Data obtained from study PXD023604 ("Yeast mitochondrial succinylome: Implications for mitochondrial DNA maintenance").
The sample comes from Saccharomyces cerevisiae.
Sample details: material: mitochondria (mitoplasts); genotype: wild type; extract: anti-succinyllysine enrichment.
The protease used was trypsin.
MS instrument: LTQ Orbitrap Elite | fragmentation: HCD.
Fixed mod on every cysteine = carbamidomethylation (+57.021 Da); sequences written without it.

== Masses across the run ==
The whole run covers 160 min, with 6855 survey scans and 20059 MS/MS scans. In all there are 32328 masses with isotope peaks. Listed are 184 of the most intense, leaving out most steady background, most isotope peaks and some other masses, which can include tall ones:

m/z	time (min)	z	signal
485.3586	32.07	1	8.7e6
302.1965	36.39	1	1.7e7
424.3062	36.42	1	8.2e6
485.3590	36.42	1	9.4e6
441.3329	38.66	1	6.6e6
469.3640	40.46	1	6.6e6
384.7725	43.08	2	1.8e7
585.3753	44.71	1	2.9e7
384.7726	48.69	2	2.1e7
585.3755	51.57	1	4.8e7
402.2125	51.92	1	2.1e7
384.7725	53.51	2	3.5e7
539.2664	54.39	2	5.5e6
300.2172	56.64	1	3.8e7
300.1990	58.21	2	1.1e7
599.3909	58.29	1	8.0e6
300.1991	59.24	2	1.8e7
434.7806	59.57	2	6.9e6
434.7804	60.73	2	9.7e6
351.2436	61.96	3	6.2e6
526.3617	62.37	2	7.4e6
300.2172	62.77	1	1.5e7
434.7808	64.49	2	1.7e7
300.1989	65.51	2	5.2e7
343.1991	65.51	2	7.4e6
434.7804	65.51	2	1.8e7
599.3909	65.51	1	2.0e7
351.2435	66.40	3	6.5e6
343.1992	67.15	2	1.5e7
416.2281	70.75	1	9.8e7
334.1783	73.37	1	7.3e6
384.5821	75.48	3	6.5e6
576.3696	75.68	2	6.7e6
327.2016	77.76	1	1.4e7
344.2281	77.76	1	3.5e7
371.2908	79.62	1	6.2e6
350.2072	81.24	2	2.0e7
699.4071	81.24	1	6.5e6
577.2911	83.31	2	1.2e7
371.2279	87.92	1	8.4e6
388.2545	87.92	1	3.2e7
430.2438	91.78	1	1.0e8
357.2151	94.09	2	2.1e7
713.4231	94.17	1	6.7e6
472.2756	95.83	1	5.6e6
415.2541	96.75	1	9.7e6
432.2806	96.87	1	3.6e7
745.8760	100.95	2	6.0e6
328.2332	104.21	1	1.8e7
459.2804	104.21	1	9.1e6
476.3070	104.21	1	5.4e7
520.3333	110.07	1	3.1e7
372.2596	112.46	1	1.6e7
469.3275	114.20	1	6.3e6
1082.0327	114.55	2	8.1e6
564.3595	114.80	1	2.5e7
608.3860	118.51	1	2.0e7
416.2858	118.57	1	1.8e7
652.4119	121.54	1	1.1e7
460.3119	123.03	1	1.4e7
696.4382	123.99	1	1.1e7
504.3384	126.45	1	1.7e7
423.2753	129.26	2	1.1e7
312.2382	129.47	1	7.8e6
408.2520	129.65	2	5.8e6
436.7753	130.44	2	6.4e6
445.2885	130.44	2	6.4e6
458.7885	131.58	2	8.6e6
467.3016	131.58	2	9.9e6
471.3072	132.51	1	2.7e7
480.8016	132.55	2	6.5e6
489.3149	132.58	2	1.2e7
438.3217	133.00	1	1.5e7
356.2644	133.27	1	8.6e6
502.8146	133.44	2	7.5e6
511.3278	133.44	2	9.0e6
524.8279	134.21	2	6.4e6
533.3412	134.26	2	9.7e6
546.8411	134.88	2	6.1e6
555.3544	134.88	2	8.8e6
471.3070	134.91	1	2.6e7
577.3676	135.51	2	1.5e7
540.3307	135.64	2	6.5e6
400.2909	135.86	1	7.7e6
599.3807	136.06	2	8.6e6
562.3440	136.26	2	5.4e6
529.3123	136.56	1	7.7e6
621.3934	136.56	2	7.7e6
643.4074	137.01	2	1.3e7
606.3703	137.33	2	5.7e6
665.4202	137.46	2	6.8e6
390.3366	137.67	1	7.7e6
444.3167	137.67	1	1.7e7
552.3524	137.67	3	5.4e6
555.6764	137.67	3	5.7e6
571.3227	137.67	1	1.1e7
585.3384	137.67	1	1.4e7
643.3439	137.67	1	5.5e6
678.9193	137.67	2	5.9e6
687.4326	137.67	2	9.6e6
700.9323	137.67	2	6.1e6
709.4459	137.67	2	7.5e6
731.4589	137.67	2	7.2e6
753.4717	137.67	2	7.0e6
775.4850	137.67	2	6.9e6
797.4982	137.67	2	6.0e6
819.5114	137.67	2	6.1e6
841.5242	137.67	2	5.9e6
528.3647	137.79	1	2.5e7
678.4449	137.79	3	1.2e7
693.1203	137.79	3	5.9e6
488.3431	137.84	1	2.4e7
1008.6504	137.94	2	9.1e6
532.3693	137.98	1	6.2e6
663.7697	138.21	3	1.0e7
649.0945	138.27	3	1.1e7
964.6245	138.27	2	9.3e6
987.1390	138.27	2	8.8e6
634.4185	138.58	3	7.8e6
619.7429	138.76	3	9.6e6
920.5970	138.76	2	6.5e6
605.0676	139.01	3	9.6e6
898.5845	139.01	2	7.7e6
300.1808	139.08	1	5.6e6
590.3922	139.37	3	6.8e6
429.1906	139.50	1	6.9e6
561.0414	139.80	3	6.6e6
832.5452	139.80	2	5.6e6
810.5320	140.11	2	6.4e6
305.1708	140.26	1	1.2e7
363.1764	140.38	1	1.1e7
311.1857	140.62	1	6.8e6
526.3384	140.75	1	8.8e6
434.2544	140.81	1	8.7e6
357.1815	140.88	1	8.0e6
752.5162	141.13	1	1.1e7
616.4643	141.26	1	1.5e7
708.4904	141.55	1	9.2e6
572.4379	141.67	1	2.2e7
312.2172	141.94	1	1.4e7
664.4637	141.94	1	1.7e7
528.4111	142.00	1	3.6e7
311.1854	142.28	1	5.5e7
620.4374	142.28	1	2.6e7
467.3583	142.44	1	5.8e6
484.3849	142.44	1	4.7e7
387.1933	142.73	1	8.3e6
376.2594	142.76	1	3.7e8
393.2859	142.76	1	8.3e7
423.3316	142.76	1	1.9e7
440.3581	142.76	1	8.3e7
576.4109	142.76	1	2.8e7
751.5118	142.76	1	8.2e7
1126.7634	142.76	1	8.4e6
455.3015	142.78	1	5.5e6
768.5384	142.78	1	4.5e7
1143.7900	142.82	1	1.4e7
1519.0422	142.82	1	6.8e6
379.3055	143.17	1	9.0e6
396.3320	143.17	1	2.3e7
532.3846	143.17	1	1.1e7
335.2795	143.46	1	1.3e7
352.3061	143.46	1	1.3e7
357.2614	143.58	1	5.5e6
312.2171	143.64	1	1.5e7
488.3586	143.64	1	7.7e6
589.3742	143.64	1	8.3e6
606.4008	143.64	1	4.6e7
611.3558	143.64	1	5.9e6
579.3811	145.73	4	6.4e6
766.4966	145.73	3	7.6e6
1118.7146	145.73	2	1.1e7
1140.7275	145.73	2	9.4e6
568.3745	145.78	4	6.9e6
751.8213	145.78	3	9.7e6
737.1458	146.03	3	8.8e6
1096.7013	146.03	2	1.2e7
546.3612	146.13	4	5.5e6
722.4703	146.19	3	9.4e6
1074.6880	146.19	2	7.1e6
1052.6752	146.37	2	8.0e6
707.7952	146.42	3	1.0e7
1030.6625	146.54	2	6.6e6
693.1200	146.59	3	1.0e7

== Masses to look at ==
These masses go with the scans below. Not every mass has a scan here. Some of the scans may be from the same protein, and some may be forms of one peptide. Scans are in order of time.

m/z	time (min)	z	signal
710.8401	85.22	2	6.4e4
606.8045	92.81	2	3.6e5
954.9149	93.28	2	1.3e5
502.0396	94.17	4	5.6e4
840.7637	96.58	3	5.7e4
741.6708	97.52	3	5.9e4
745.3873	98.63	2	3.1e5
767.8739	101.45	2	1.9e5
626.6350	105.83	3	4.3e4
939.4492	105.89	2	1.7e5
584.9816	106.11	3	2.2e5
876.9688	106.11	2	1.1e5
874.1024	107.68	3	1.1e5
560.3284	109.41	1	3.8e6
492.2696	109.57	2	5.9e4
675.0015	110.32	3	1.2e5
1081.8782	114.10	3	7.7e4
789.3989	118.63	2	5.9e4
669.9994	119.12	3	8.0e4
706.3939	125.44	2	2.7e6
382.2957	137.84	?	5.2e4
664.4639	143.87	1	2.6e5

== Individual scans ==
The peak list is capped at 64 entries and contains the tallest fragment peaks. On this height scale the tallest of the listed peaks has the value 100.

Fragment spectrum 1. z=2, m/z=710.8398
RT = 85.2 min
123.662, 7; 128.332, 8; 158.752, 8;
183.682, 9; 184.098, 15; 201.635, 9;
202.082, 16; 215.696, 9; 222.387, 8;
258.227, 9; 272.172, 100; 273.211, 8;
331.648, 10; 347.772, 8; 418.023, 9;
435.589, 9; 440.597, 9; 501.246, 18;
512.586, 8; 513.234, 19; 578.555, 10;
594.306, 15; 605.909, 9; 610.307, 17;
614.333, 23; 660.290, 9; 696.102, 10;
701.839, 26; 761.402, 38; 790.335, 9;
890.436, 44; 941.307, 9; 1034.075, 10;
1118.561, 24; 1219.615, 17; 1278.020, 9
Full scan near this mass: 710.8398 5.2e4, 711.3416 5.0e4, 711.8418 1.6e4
Best candidate: SNTK[+100.0160]EFINDPR - 90%
Peaks accounted for: 202.082 b2; 272.172 y2; 501.246 y4; 513.234 b4-H2O; 610.307 y9²⁺; 614.333 y5; 660.290 b5; 701.839 prec-H2O²⁺; 761.402 y6; 790.335 b6-NH3; 890.436 y7; 1118.561 y8; 1219.615 y9

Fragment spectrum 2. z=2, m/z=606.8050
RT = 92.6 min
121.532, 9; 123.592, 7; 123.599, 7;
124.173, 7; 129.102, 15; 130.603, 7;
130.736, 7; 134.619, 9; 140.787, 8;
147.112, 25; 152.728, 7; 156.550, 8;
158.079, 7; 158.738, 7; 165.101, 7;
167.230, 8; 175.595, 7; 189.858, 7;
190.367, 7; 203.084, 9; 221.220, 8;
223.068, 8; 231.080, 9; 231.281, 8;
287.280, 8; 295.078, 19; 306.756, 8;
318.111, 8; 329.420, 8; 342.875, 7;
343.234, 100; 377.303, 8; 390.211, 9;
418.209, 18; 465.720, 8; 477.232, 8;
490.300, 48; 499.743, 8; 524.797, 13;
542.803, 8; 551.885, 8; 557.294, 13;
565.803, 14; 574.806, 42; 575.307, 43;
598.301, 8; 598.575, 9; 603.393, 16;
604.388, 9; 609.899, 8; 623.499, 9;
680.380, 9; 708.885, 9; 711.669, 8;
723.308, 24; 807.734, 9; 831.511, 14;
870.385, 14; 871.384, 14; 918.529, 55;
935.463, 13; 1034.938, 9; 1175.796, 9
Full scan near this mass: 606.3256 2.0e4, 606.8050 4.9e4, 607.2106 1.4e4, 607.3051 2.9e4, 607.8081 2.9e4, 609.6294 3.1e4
Best candidate: M[+15.9949]M[+15.9949]SK[+100.0160]IFPVK - 99%
Peaks accounted for: 129.102 y1-H2O; 147.112 y1; 231.080 b2-CH4SO; 295.078 b2; 318.111 b3-CH4SO; 343.234 y3; 490.300 y4; 574.806 prec-CH4SO²⁺; 575.307 prec-CH4SO²⁺ 13C; 598.301 prec-NH3²⁺; 603.393 y5; 723.308 b5; 831.511 y6; 870.385 b6; 871.384 b6 13C; 918.529 y7

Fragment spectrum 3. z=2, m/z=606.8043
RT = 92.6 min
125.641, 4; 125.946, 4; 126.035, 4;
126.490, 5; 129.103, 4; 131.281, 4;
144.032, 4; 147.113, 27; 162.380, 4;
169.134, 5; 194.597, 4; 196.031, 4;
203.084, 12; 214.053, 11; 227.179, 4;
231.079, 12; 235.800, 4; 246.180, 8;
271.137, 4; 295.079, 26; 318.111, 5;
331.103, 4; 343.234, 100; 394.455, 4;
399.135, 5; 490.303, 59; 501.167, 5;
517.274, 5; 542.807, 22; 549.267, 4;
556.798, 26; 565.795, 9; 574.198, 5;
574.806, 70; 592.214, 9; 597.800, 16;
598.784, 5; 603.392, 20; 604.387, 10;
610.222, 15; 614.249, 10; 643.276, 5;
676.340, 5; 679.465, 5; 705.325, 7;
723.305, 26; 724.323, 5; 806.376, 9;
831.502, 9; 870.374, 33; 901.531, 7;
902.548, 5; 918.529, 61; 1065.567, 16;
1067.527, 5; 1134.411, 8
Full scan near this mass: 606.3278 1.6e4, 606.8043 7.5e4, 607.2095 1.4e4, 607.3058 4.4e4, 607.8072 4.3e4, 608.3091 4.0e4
Same precursor as scan 2 and at about the same time. Recurring here: that scan's b5, b6, y1, y3, y4, y5, y6 and y7.
Best candidate: M[+15.9949]M[+15.9949]SK[+100.0160]IFPVK - 99%
Peaks accounted for: 129.103 y1-H2O; 147.113 y1; 231.079 b2-CH4SO; 246.180 y2; 295.079 b2; 318.111 b3-CH4SO; 343.234 y3; 490.303 y4; 574.806 prec-CH4SO²⁺; 592.214 b4-H2O; 597.800 prec-H2O²⁺; 603.392 y5; 610.222 b4; 723.305 b5; 806.376 b6-CH4SO; 831.502 y6; 870.374 b6; 918.529 y7; 1065.567 y8

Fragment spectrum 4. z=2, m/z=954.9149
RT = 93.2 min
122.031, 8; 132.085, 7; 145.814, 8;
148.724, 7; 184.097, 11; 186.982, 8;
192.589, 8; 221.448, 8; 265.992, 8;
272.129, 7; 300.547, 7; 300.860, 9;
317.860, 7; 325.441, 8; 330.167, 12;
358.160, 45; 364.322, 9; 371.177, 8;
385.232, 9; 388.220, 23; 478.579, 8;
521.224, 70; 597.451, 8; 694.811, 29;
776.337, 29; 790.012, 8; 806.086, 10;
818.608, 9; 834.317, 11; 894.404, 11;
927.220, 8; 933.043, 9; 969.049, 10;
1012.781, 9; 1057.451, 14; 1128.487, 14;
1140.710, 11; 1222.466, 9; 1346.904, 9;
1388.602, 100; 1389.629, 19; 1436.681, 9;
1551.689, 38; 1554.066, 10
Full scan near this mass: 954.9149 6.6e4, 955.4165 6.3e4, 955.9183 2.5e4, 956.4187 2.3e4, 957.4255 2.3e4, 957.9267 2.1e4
Best candidate: K[+100.0160]EYPYAYM[+15.9949]EETPGSK - 90%
Peaks accounted for: 330.167 a2; 358.160 b2; 388.220 y4; 521.224 b3; 694.811 y12²⁺; 776.337 y13²⁺; 1057.451 y9; 1128.487 y10; 1388.602 y12

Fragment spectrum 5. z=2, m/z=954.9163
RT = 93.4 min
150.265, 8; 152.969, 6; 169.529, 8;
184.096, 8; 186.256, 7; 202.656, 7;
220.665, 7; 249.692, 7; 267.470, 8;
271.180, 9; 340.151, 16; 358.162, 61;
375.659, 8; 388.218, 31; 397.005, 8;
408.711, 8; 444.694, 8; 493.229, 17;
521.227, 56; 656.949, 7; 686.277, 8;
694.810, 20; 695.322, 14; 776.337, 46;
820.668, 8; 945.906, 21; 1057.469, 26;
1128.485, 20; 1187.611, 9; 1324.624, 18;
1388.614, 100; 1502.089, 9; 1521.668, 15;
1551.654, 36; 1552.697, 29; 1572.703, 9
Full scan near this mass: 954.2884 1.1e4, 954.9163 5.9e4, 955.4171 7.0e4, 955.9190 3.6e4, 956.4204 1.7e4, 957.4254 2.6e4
The same precursor as scan 4 and at about the same time. Shared peaks include scan 4's b2, b3, y4, y9, y10, y12, y12²⁺ and y13²⁺.
Best candidate: K[+100.0160]EYPYAYM[+15.9949]EETPGSK - 90%
Peaks accounted for: 340.151 b2-H2O; 358.162 b2; 388.218 y4; 493.229 a3; 521.227 b3; 694.810 y12²⁺; 776.337 y13²⁺; 945.906 prec-H2O²⁺; 1057.469 y9; 1128.485 y10; 1388.614 y12; 1551.654 y13

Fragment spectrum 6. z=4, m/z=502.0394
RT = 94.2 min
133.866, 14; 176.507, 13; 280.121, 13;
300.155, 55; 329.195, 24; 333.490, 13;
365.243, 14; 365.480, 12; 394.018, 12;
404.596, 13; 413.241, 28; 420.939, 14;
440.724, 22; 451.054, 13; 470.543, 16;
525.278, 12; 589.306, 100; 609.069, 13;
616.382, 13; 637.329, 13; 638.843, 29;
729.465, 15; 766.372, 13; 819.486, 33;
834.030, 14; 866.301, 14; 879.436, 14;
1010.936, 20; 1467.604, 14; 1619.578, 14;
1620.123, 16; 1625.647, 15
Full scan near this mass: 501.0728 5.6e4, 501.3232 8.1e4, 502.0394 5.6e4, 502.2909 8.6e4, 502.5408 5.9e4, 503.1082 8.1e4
Best candidate: KKPVLYVGAGILNHADGPR - 90%
Peaks accounted for: 329.195 y3; 365.243 b6²⁺; 525.278 y10²⁺; 589.306 y12²⁺; 638.843 y13²⁺; 729.465 b6; 766.372 y7; 879.436 y8

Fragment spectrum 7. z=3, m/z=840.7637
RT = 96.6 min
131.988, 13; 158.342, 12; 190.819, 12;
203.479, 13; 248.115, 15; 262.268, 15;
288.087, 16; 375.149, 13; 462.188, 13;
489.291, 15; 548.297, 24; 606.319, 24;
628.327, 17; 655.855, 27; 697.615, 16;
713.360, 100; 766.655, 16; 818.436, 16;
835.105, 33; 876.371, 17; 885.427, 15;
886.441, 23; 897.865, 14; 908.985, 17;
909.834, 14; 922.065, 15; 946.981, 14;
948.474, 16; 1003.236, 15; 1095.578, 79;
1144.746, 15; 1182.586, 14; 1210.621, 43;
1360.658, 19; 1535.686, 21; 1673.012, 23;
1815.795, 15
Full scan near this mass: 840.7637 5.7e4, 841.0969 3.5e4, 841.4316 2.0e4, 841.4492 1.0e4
Best candidate: SKRPEPAPSFNVDPLEQPAEPSK - 60%
Peaks accounted for: 548.297 y10²⁺; 606.319 b11²⁺; 628.327 y6; 655.855 b12²⁺; 713.360 b13²⁺; 818.436 b15²⁺; 835.105 prec-NH3³⁺; 885.427 y8; 946.981 b17²⁺; 1095.578 y10; 1210.621 y11

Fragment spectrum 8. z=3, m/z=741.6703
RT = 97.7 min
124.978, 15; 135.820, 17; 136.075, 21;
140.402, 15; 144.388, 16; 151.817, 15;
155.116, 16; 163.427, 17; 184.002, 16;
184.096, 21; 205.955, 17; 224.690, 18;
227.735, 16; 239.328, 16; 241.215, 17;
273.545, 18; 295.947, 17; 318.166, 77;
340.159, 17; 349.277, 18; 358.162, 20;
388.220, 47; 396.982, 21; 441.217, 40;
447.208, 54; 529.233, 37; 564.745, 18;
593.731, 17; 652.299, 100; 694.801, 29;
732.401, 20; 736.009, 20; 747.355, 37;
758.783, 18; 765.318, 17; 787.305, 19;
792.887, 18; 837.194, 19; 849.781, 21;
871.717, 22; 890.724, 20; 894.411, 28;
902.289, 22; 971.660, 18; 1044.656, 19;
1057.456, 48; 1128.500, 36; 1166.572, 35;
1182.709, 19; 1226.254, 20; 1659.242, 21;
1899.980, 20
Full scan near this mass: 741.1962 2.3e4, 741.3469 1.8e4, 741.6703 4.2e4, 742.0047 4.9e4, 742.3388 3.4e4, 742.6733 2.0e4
Best candidate: WKK[+100.0160]EYPYAYM[+15.9949]EETPGSK - 50%; alternatively WK[+100.0160]KEYPYAYM[+15.9949]EETPGSK - 40%
Too few site-determining ions to place the modification firmly.
Peaks accounted for (top candidate): 136.075 Imm-Y; 388.220 y4; 529.233 y9²⁺; 564.745 y10²⁺; 694.801 y12²⁺; 747.355 y7; 1057.456 y9; 1128.500 y10; 1166.572 b8

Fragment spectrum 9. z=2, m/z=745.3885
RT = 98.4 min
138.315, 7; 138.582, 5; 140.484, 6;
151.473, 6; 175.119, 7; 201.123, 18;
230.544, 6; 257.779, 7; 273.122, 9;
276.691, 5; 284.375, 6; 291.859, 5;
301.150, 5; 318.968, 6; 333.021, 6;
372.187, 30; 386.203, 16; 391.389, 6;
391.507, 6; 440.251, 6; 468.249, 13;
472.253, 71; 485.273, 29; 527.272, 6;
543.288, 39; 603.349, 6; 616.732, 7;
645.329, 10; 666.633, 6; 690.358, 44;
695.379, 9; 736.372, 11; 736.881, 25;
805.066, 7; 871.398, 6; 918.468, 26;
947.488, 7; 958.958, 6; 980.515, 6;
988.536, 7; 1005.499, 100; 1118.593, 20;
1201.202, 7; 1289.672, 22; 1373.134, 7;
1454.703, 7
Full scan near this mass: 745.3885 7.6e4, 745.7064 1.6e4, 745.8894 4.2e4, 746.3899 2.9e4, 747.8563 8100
Best candidate: VTGNISK[+100.0160]FAPEAR - 99%
Peaks accounted for: 175.119 y1; 201.123 b2; 273.122 internal TGN; 372.187 b4; 386.203 internal TGNI; 468.249 b5-NH3; 472.253 y4; 485.273 b5; 543.288 y5; 645.329 y11²⁺; 690.358 y6; 736.372 prec-H2O²⁺; 736.881 prec-NH3²⁺; 918.468 y7; 947.488 b8; 1005.499 y8; 1118.593 y9; 1289.672 y11

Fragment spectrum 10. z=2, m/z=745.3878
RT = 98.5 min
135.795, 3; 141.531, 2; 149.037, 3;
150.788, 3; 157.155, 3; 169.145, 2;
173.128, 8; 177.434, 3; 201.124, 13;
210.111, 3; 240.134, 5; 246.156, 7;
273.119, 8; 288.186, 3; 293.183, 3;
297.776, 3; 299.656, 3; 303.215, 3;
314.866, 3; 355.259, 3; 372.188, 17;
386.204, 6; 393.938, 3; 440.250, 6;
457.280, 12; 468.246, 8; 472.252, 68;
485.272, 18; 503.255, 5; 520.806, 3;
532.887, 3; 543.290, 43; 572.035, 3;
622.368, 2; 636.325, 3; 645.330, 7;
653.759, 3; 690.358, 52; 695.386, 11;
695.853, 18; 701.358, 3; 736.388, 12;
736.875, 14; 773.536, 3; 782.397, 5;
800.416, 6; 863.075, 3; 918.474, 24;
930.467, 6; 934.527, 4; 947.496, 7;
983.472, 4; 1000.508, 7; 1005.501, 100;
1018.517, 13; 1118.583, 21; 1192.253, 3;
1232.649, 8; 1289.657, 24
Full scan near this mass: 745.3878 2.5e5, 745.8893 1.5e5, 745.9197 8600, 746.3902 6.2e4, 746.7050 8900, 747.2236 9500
The same precursor as scan 9 and at about the same time. Recurring here: scan 9's y4, y5, y6, y7, y8, y9, y11 and y11²⁺.
Best candidate: VTGNISK[+100.0160]FAPEAR - 99%
Peaks accounted for: 173.128 a2; 201.124 b2; 240.134 b3-H2O; 246.156 y2; 273.119 internal TGN; 372.188 b4; 386.204 internal TGNI; 457.280 a5; 468.246 b5-NH3; 472.252 y4; 485.272 b5; 503.255 y8²⁺; 543.290 y5; 636.325 y11-H2O²⁺; 645.330 y11²⁺; 690.358 y6; 695.853 y12²⁺; 736.388 prec-H2O²⁺; 736.875 prec-NH3²⁺; 800.416 b7; 918.474 y7; 1000.508 b9-H2O; 1005.501 y8; 1018.517 b9; 1118.583 y9; 1289.657 y11

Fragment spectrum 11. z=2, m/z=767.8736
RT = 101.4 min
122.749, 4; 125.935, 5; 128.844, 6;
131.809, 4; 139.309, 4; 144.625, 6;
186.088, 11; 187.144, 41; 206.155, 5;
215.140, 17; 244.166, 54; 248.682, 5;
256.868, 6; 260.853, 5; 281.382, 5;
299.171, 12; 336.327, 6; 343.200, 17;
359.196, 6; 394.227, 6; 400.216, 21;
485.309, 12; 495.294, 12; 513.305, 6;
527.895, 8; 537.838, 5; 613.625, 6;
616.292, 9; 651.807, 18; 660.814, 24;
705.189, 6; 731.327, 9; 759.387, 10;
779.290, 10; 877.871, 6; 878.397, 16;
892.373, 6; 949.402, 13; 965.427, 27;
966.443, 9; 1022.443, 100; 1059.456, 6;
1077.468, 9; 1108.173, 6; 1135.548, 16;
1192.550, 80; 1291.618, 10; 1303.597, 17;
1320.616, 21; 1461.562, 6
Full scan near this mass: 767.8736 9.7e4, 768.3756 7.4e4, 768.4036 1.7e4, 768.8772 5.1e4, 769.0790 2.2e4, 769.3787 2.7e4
Best candidate: TLQGLGSFDQEDPK - 99%
Peaks accounted for: 186.088 internal QG; 187.144 a2; 215.140 b2; 244.166 y2; 299.171 internal LQG; 343.200 b3; 359.196 y3; 400.216 b4; 485.309 a5; 495.294 b5-H2O; 513.305 b5; 616.292 y5; 651.807 y12-H2O²⁺; 660.814 y12²⁺; 731.327 y6; 878.397 y7; 965.427 y8; 1022.443 y9; 1135.548 y10; 1192.550 y11; 1303.597 y12-NH3; 1320.616 y12

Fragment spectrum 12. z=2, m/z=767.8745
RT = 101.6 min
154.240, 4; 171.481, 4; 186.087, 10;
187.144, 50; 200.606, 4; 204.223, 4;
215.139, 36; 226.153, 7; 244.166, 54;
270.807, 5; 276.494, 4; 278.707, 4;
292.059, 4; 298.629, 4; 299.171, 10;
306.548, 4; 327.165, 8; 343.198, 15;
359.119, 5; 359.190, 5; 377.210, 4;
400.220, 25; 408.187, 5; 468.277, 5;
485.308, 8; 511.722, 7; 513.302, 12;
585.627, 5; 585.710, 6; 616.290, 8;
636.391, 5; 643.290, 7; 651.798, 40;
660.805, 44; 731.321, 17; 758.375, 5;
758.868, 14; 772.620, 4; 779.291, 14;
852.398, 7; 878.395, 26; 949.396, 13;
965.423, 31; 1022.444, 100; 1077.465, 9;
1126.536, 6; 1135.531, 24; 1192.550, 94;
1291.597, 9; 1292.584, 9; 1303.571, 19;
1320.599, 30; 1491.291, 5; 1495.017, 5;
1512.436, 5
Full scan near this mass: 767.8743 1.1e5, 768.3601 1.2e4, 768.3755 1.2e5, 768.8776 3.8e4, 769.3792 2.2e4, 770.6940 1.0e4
Same precursor as scan 11 and at about the same time. Shared peaks include scan 11's y6, y7, y8, y9, y10, y11, y12 and y12²⁺.
Best candidate: TLQGLGSFDQEDPK - 99%
Peaks accounted for: 186.087 internal QG; 187.144 a2; 215.139 b2; 226.153 y2-H2O; 244.166 y2; 299.171 internal LQG; 343.198 b3; 359.190 y3; 400.220 b4; 485.308 a5; 511.722 y9²⁺; 513.302 b5; 616.290 y5; 651.798 y12-H2O²⁺; 660.805 y12²⁺; 731.321 y6; 758.868 prec-H2O²⁺; 878.395 y7; 965.423 y8; 1022.444 y9; 1135.531 y10; 1192.550 y11; 1303.571 y12-NH3; 1320.599 y12

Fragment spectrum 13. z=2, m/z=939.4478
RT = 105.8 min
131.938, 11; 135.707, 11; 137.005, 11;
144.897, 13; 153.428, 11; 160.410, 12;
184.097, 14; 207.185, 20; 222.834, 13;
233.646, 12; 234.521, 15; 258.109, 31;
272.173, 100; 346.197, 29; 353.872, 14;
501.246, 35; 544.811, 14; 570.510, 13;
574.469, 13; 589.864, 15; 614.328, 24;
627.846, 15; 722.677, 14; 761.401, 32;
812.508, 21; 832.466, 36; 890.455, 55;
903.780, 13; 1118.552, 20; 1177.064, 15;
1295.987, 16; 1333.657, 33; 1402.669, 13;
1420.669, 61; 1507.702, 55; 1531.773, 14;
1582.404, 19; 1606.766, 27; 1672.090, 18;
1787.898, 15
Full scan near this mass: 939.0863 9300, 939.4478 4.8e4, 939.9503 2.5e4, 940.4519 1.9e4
Against scan 1, this peptide measures about 457.22 Da heavier. Shared peaks include scan 1's y2, y4, y5, y6 and y8.
Best candidate: AADLSSNTK[+100.0160]EFINDPR - 99%
Peaks accounted for: 258.109 b3; 272.173 y2; 501.246 y4; 614.328 y5; 761.401 y6; 1118.552 y8; 1333.657 y10; 1402.669 y11-H2O; 1420.669 y11; 1507.702 y12

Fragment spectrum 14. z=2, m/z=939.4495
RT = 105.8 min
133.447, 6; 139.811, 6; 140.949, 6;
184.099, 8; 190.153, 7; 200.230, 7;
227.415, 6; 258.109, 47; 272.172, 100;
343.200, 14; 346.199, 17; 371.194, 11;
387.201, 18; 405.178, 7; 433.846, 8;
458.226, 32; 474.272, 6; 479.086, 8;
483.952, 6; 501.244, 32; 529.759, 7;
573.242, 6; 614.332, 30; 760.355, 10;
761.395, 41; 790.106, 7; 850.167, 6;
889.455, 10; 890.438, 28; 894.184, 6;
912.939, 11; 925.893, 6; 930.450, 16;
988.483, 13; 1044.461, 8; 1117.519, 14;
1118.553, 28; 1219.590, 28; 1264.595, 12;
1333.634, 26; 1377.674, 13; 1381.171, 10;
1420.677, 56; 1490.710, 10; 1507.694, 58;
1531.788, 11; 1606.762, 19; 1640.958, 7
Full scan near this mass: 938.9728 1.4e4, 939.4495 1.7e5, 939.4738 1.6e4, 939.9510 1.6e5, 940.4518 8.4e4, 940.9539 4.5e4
Same precursor as scan 13 and at about the same time. The peaks in common include that scan's y2, y4, y5, y6, y8, y10, y11 and y12.
Best candidate: AADLSSNTK[+100.0160]EFINDPR - 99%
Peaks accounted for: 258.109 b3; 272.172 y2; 343.200 a4; 371.194 b4; 387.201 y3; 458.226 b5; 501.244 y4; 614.332 y5; 760.355 b8; 761.395 y6; 890.438 y7; 930.450 prec-H2O²⁺; 1117.519 b10; 1118.553 y8; 1219.590 y9; 1333.634 y10; 1377.674 b12; 1420.677 y11; 1507.694 y12

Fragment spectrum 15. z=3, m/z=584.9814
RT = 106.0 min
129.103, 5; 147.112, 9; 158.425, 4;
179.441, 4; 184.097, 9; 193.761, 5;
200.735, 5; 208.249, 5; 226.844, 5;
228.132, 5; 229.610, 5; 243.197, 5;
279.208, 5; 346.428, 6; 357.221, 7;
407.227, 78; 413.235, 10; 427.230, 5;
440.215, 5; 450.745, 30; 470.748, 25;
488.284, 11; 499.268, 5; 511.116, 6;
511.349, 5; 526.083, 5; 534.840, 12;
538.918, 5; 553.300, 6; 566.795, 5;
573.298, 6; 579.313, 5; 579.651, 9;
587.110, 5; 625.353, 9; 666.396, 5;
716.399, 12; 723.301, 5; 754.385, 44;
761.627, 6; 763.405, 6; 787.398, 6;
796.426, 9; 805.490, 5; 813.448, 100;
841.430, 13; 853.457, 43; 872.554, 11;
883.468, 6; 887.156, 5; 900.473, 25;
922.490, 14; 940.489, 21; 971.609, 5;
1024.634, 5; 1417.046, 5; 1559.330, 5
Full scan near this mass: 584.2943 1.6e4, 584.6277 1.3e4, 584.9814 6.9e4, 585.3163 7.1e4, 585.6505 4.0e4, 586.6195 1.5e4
Best candidate: GGIIHFEVSPK[+100.0160]NINK - 99%
Peaks accounted for: 129.103 y1-H2O; 147.112 y1; 228.132 b3; 407.227 y6²⁺; 427.230 b8²⁺; 440.215 internal PK[+100.0160]N; 450.745 y7²⁺; 470.748 b9²⁺; 488.284 y4; 553.300 internal PK[+100.0160]NI; 579.313 prec-NH3³⁺; 579.651 prec-NH3³⁺ 13C; 625.353 b6; 716.399 y5; 754.385 b7; 763.405 y12²⁺; 796.426 y6-NH3; 813.448 y6; 853.457 b8; 883.468 y7-NH3; 900.473 y7; 922.490 b9-H2O; 940.489 b9

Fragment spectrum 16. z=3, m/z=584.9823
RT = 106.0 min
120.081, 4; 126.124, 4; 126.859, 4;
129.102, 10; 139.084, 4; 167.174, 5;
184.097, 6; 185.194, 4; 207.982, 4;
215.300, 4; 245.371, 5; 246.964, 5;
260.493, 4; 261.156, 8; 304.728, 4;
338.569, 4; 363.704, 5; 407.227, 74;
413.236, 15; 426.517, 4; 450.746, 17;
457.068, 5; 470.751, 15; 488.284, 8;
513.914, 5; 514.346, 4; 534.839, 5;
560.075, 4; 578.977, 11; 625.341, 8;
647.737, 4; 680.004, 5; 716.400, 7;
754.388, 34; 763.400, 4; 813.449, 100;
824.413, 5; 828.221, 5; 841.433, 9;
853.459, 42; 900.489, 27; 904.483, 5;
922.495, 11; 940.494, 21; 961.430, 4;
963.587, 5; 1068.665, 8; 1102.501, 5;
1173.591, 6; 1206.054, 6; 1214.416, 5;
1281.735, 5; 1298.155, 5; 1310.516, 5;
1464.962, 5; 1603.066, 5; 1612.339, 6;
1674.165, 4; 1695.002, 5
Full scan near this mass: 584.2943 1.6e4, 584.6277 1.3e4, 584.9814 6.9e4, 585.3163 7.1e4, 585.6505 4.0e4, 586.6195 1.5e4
Same precursor as scan 15 and at about the same time. The peaks in common include that scan's b9²⁺, y4, y5, y6, y6²⁺, y7, y7²⁺ and y12²⁺.
Best candidate: GGIIHFEVSPK[+100.0160]NINK - 99%
Peaks accounted for: 120.081 Imm-F; 129.102 y1-H2O; 261.156 y2; 407.227 y6²⁺; 450.746 y7²⁺; 470.751 b9²⁺; 488.284 y4; 578.977 prec-H2O³⁺; 625.341 b6; 716.400 y5; 754.388 b7; 763.400 y12²⁺; 813.449 y6; 853.459 b8; 900.489 y7; 922.495 b9-H2O; 940.494 b9

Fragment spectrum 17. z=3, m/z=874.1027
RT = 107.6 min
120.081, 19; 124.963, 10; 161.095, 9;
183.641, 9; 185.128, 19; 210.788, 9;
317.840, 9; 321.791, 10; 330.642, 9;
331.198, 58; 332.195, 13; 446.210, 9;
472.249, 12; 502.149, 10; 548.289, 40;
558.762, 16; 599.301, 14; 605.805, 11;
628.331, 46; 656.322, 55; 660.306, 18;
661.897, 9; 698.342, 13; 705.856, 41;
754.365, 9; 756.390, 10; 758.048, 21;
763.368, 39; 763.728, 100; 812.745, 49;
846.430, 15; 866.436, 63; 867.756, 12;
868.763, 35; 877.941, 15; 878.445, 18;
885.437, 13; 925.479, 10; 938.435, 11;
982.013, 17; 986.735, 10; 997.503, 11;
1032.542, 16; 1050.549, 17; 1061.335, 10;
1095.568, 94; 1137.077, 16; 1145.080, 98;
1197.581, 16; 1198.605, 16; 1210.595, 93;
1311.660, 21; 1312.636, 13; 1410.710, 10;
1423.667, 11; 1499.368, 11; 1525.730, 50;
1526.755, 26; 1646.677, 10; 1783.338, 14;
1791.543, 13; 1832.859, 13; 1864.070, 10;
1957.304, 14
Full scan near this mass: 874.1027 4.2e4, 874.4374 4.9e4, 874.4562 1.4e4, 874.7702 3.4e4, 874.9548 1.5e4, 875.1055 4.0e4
Best candidate: SK[+100.0160]RPEPAPSFNVDPLEQPAEPSK - 90%
Peaks accounted for: 120.081 Imm-F; 331.198 y3; 472.249 b3; 548.289 y10²⁺; 599.301 b10²⁺; 605.805 y11²⁺; 628.331 y6; 656.322 b11²⁺; 698.342 b5; 705.856 b12²⁺; 754.365 b13-H2O²⁺; 756.390 y7; 763.368 b13²⁺; 866.436 b7; 877.941 y16²⁺; 878.445 y16²⁺ 13C; 885.437 y8; 1095.568 y10; 1197.581 b10; 1210.595 y11; 1410.710 b12; 1525.730 b13

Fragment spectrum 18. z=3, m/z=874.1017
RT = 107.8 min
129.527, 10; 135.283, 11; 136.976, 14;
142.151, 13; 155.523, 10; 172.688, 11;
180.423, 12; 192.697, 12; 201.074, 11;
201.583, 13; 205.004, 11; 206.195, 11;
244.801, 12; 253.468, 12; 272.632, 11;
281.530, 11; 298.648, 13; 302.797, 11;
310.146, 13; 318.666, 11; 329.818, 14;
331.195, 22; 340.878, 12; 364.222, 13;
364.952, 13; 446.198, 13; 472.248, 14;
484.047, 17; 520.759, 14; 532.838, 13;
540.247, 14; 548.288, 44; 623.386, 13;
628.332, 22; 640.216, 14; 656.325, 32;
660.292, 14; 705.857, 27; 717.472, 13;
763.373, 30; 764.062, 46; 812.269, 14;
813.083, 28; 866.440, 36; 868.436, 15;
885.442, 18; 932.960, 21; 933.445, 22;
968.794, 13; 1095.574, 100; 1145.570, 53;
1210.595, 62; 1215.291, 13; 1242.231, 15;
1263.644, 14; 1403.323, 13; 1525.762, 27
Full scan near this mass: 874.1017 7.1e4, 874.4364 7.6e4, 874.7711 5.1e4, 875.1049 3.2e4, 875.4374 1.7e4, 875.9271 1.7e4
Best candidate: SK[+100.0160]RPEPAPSFNVDPLEQPAEPSK - 40%
Peaks accounted for: 331.195 y3; 472.248 b3; 548.288 y10²⁺; 628.332 y6; 656.325 b11²⁺; 705.857 b12²⁺; 763.373 b13²⁺; 866.440 b7; 868.436 b15²⁺; 885.442 y8; 932.960 b16²⁺; 1095.574 y10; 1145.570 b20²⁺; 1210.595 y11

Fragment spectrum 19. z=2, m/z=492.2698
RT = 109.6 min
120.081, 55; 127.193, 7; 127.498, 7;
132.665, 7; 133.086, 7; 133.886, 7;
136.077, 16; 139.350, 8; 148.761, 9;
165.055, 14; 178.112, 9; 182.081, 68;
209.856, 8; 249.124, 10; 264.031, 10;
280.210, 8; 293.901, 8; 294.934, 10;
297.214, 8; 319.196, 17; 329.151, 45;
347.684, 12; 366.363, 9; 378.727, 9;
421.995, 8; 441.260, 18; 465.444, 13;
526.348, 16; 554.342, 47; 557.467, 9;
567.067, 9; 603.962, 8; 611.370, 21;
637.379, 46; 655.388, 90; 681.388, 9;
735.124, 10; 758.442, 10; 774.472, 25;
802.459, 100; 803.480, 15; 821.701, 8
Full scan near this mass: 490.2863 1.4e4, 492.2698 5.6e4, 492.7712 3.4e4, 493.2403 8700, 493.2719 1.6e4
Best candidate: GRINITFY - 95%
Peaks accounted for: 120.081 Imm-F; 136.077 Imm-Y; 182.081 y1; 249.124 internal TF; 319.196 b6-H2O²⁺; 329.151 y2; 441.260 b4; 526.348 a5; 554.342 b5; 637.379 b6-H2O; 655.388 b6; 802.459 b7

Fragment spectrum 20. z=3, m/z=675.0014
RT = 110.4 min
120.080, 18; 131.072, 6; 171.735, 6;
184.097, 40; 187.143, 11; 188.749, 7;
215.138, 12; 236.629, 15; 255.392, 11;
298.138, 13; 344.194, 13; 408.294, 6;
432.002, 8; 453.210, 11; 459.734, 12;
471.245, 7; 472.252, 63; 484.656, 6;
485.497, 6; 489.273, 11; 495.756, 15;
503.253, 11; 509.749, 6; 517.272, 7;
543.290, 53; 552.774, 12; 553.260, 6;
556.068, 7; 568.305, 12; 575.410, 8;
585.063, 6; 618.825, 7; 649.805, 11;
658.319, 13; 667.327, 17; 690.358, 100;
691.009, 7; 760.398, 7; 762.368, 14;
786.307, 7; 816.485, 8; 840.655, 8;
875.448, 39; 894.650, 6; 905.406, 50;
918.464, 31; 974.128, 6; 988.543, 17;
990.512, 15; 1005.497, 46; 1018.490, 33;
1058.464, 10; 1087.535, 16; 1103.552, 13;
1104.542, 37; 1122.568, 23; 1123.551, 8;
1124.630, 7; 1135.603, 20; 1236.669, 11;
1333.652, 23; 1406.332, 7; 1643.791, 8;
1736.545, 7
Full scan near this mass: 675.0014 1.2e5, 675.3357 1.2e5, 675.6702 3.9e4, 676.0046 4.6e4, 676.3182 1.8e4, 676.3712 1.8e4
Relative to scan 9, this peptide measures about 533.22 Da heavier. Shared peaks include scan 9's y4, y5, y6, y7 and y8. Shifted by that mass: scan 9's b4 to 905.406 (b8 here), b5 to 1018.490 (b9 here).
Best candidate: FDDRVTGNISK[+100.0160]FAPEAR - 90%
Peaks accounted for: 120.080 Imm-F; 236.629 y4²⁺; 298.138 internal APE; 453.210 b8²⁺; 459.734 y7²⁺; 472.252 y4; 503.253 y8²⁺; 509.749 b9²⁺; 543.290 y5; 553.260 b10²⁺; 658.319 b11-H2O²⁺; 667.327 b11²⁺; 690.358 y6; 905.406 b8; 918.464 y7; 1005.497 y8; 1018.490 b9; 1087.535 b10-H2O; 1333.652 b11

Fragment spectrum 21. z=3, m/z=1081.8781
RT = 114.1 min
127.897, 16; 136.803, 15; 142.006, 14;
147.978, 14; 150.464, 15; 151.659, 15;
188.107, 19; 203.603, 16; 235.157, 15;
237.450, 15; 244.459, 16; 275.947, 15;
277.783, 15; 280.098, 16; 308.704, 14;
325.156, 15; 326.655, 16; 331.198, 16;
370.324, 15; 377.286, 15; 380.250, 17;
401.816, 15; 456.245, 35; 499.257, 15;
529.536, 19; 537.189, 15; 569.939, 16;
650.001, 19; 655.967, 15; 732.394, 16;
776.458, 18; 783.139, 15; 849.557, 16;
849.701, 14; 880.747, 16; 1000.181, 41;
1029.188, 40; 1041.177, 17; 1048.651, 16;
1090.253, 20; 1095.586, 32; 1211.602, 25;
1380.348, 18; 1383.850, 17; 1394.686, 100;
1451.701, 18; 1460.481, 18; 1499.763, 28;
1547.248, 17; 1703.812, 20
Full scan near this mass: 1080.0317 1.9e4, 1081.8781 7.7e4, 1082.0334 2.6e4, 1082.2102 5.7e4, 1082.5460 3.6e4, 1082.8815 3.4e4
Best candidate: SASPLPASK[+100.0160]RPEPAPSFNVDPLEQPAEPSK - 35%; alternatively SASPLPASKRPEPAPSFNVDPLEQPAEPSK[+100.0160] - 5%
Too few site-determining ions to place the modification firmly.
Peaks accounted for (top candidate): 331.198 y3; 456.245 b5; 1000.181 y27³⁺; 1029.188 y28³⁺; 1095.586 b10; 1394.686 y25²⁺; 1499.763 y27²⁺

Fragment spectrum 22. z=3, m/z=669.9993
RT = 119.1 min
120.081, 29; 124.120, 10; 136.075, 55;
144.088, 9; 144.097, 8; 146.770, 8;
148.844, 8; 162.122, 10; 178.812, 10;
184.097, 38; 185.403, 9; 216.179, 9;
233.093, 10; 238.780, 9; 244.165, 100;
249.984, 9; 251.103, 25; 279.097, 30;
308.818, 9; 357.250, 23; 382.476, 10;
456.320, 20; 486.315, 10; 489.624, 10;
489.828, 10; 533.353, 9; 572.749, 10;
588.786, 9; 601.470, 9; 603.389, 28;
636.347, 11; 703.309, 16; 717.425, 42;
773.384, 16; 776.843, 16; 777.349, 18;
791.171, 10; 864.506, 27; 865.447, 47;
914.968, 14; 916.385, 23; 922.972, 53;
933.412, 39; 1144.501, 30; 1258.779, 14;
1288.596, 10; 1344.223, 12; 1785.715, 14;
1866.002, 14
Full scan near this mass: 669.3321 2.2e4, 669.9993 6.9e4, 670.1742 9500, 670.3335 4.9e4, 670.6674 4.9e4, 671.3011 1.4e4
Best candidate: YDAIHNSDK[+100.0160]FNFVLPK - 90%
Peaks accounted for: 120.081 Imm-F; 136.075 Imm-Y; 244.165 y2; 251.103 a2; 279.097 b2; 357.250 y3; 456.320 y4; 572.749 b9²⁺; 603.389 y5; 703.309 b11²⁺; 717.425 y6; 773.384 y12²⁺; 776.843 b12²⁺; 777.349 b12²⁺ 13C; 864.506 y7; 865.447 y14²⁺; 916.385 b8; 922.972 y15²⁺; 1144.501 b9

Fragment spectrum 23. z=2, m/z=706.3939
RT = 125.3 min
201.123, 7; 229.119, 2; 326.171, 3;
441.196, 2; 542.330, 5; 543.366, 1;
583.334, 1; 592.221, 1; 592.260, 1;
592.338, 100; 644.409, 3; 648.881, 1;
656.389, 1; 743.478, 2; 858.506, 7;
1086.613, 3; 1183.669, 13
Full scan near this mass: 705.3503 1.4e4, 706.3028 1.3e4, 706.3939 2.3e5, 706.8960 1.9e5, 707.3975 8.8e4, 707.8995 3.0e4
Best candidate: DLPK[+100.0160]DVTAAILR - 90%
Peaks accounted for: 201.123 a2; 229.119 b2; 326.171 b3; 441.196 internal PK[+100.0160]D; 543.366 y5; 583.334 y10-H2O²⁺; 592.338 y10²⁺; 644.409 y6; 648.881 y11²⁺; 743.478 y7; 858.506 y8; 1086.613 y9; 1183.669 y10

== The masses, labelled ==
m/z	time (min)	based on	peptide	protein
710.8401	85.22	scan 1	SNTK[+100.0160]EFINDPR	ATP18
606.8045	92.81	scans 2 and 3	M[+15.9949]M[+15.9949]SK[+100.0160]IFPVK	ILV2
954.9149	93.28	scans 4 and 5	K[+100.0160]EYPYAYM[+15.9949]EETPGSK	ILV2
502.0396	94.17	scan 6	KKPVLYVGAGILNHADGPR	ILV2
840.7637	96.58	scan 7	SKRPEPAPSFNVDPLEQPAEPSK (uncertain)	ILV2, if the peptide is right
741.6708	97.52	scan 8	WKK[+100.0160]EYPYAYM[+15.9949]EETPGSK (site uncertain)	ILV2
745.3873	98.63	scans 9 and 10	VTGNISK[+100.0160]FAPEAR	ILV2
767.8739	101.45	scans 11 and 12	TLQGLGSFDQEDPK	ILV2
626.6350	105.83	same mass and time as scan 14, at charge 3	AADLSSNTK[+100.0160]EFINDPR	ATP18
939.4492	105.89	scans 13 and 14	AADLSSNTK[+100.0160]EFINDPR	ATP18
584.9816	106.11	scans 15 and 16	GGIIHFEVSPK[+100.0160]NINK	ILV2
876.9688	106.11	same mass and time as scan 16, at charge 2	GGIIHFEVSPK[+100.0160]NINK	ILV2
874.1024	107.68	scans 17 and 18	SK[+100.0160]RPEPAPSFNVDPLEQPAEPSK	ILV2
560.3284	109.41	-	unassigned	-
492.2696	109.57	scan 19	GRINITFY	COA1
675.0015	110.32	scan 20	FDDRVTGNISK[+100.0160]FAPEAR	ILV2
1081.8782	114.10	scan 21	SASPLPASK[+100.0160]RPEPAPSFNVDPLEQPAEPSK (only a guess)	ILV2, if the peptide is right
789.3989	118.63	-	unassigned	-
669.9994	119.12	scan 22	YDAIHNSDK[+100.0160]FNFVLPK	ILV2
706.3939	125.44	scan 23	DLPK[+100.0160]DVTAAILR	ILV2
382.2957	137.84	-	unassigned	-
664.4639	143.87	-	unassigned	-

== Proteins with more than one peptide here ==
- Scans 1, 13 and 14: 2 peptides of ATP synthase subunit J, mitochondrial (ATP18, P81450). These scans cover residues 30-45 of its 59 residues.
- Scans 2, 3, 4, 5, 6, 8, 9, 10, 11, 12, 15, 16, 17, 20, 22 and 23: 11 peptides of Acetolactate synthase catalytic subunit, mitochondrial (ILV2, P07342). These scans cover residues 52-74, 122-137, 248-259, 300-318, 334-347, 377-393, 401-415, 434-442 and 454-470 of its 687 residues. Scans 7, 18 and 21 may belong here too.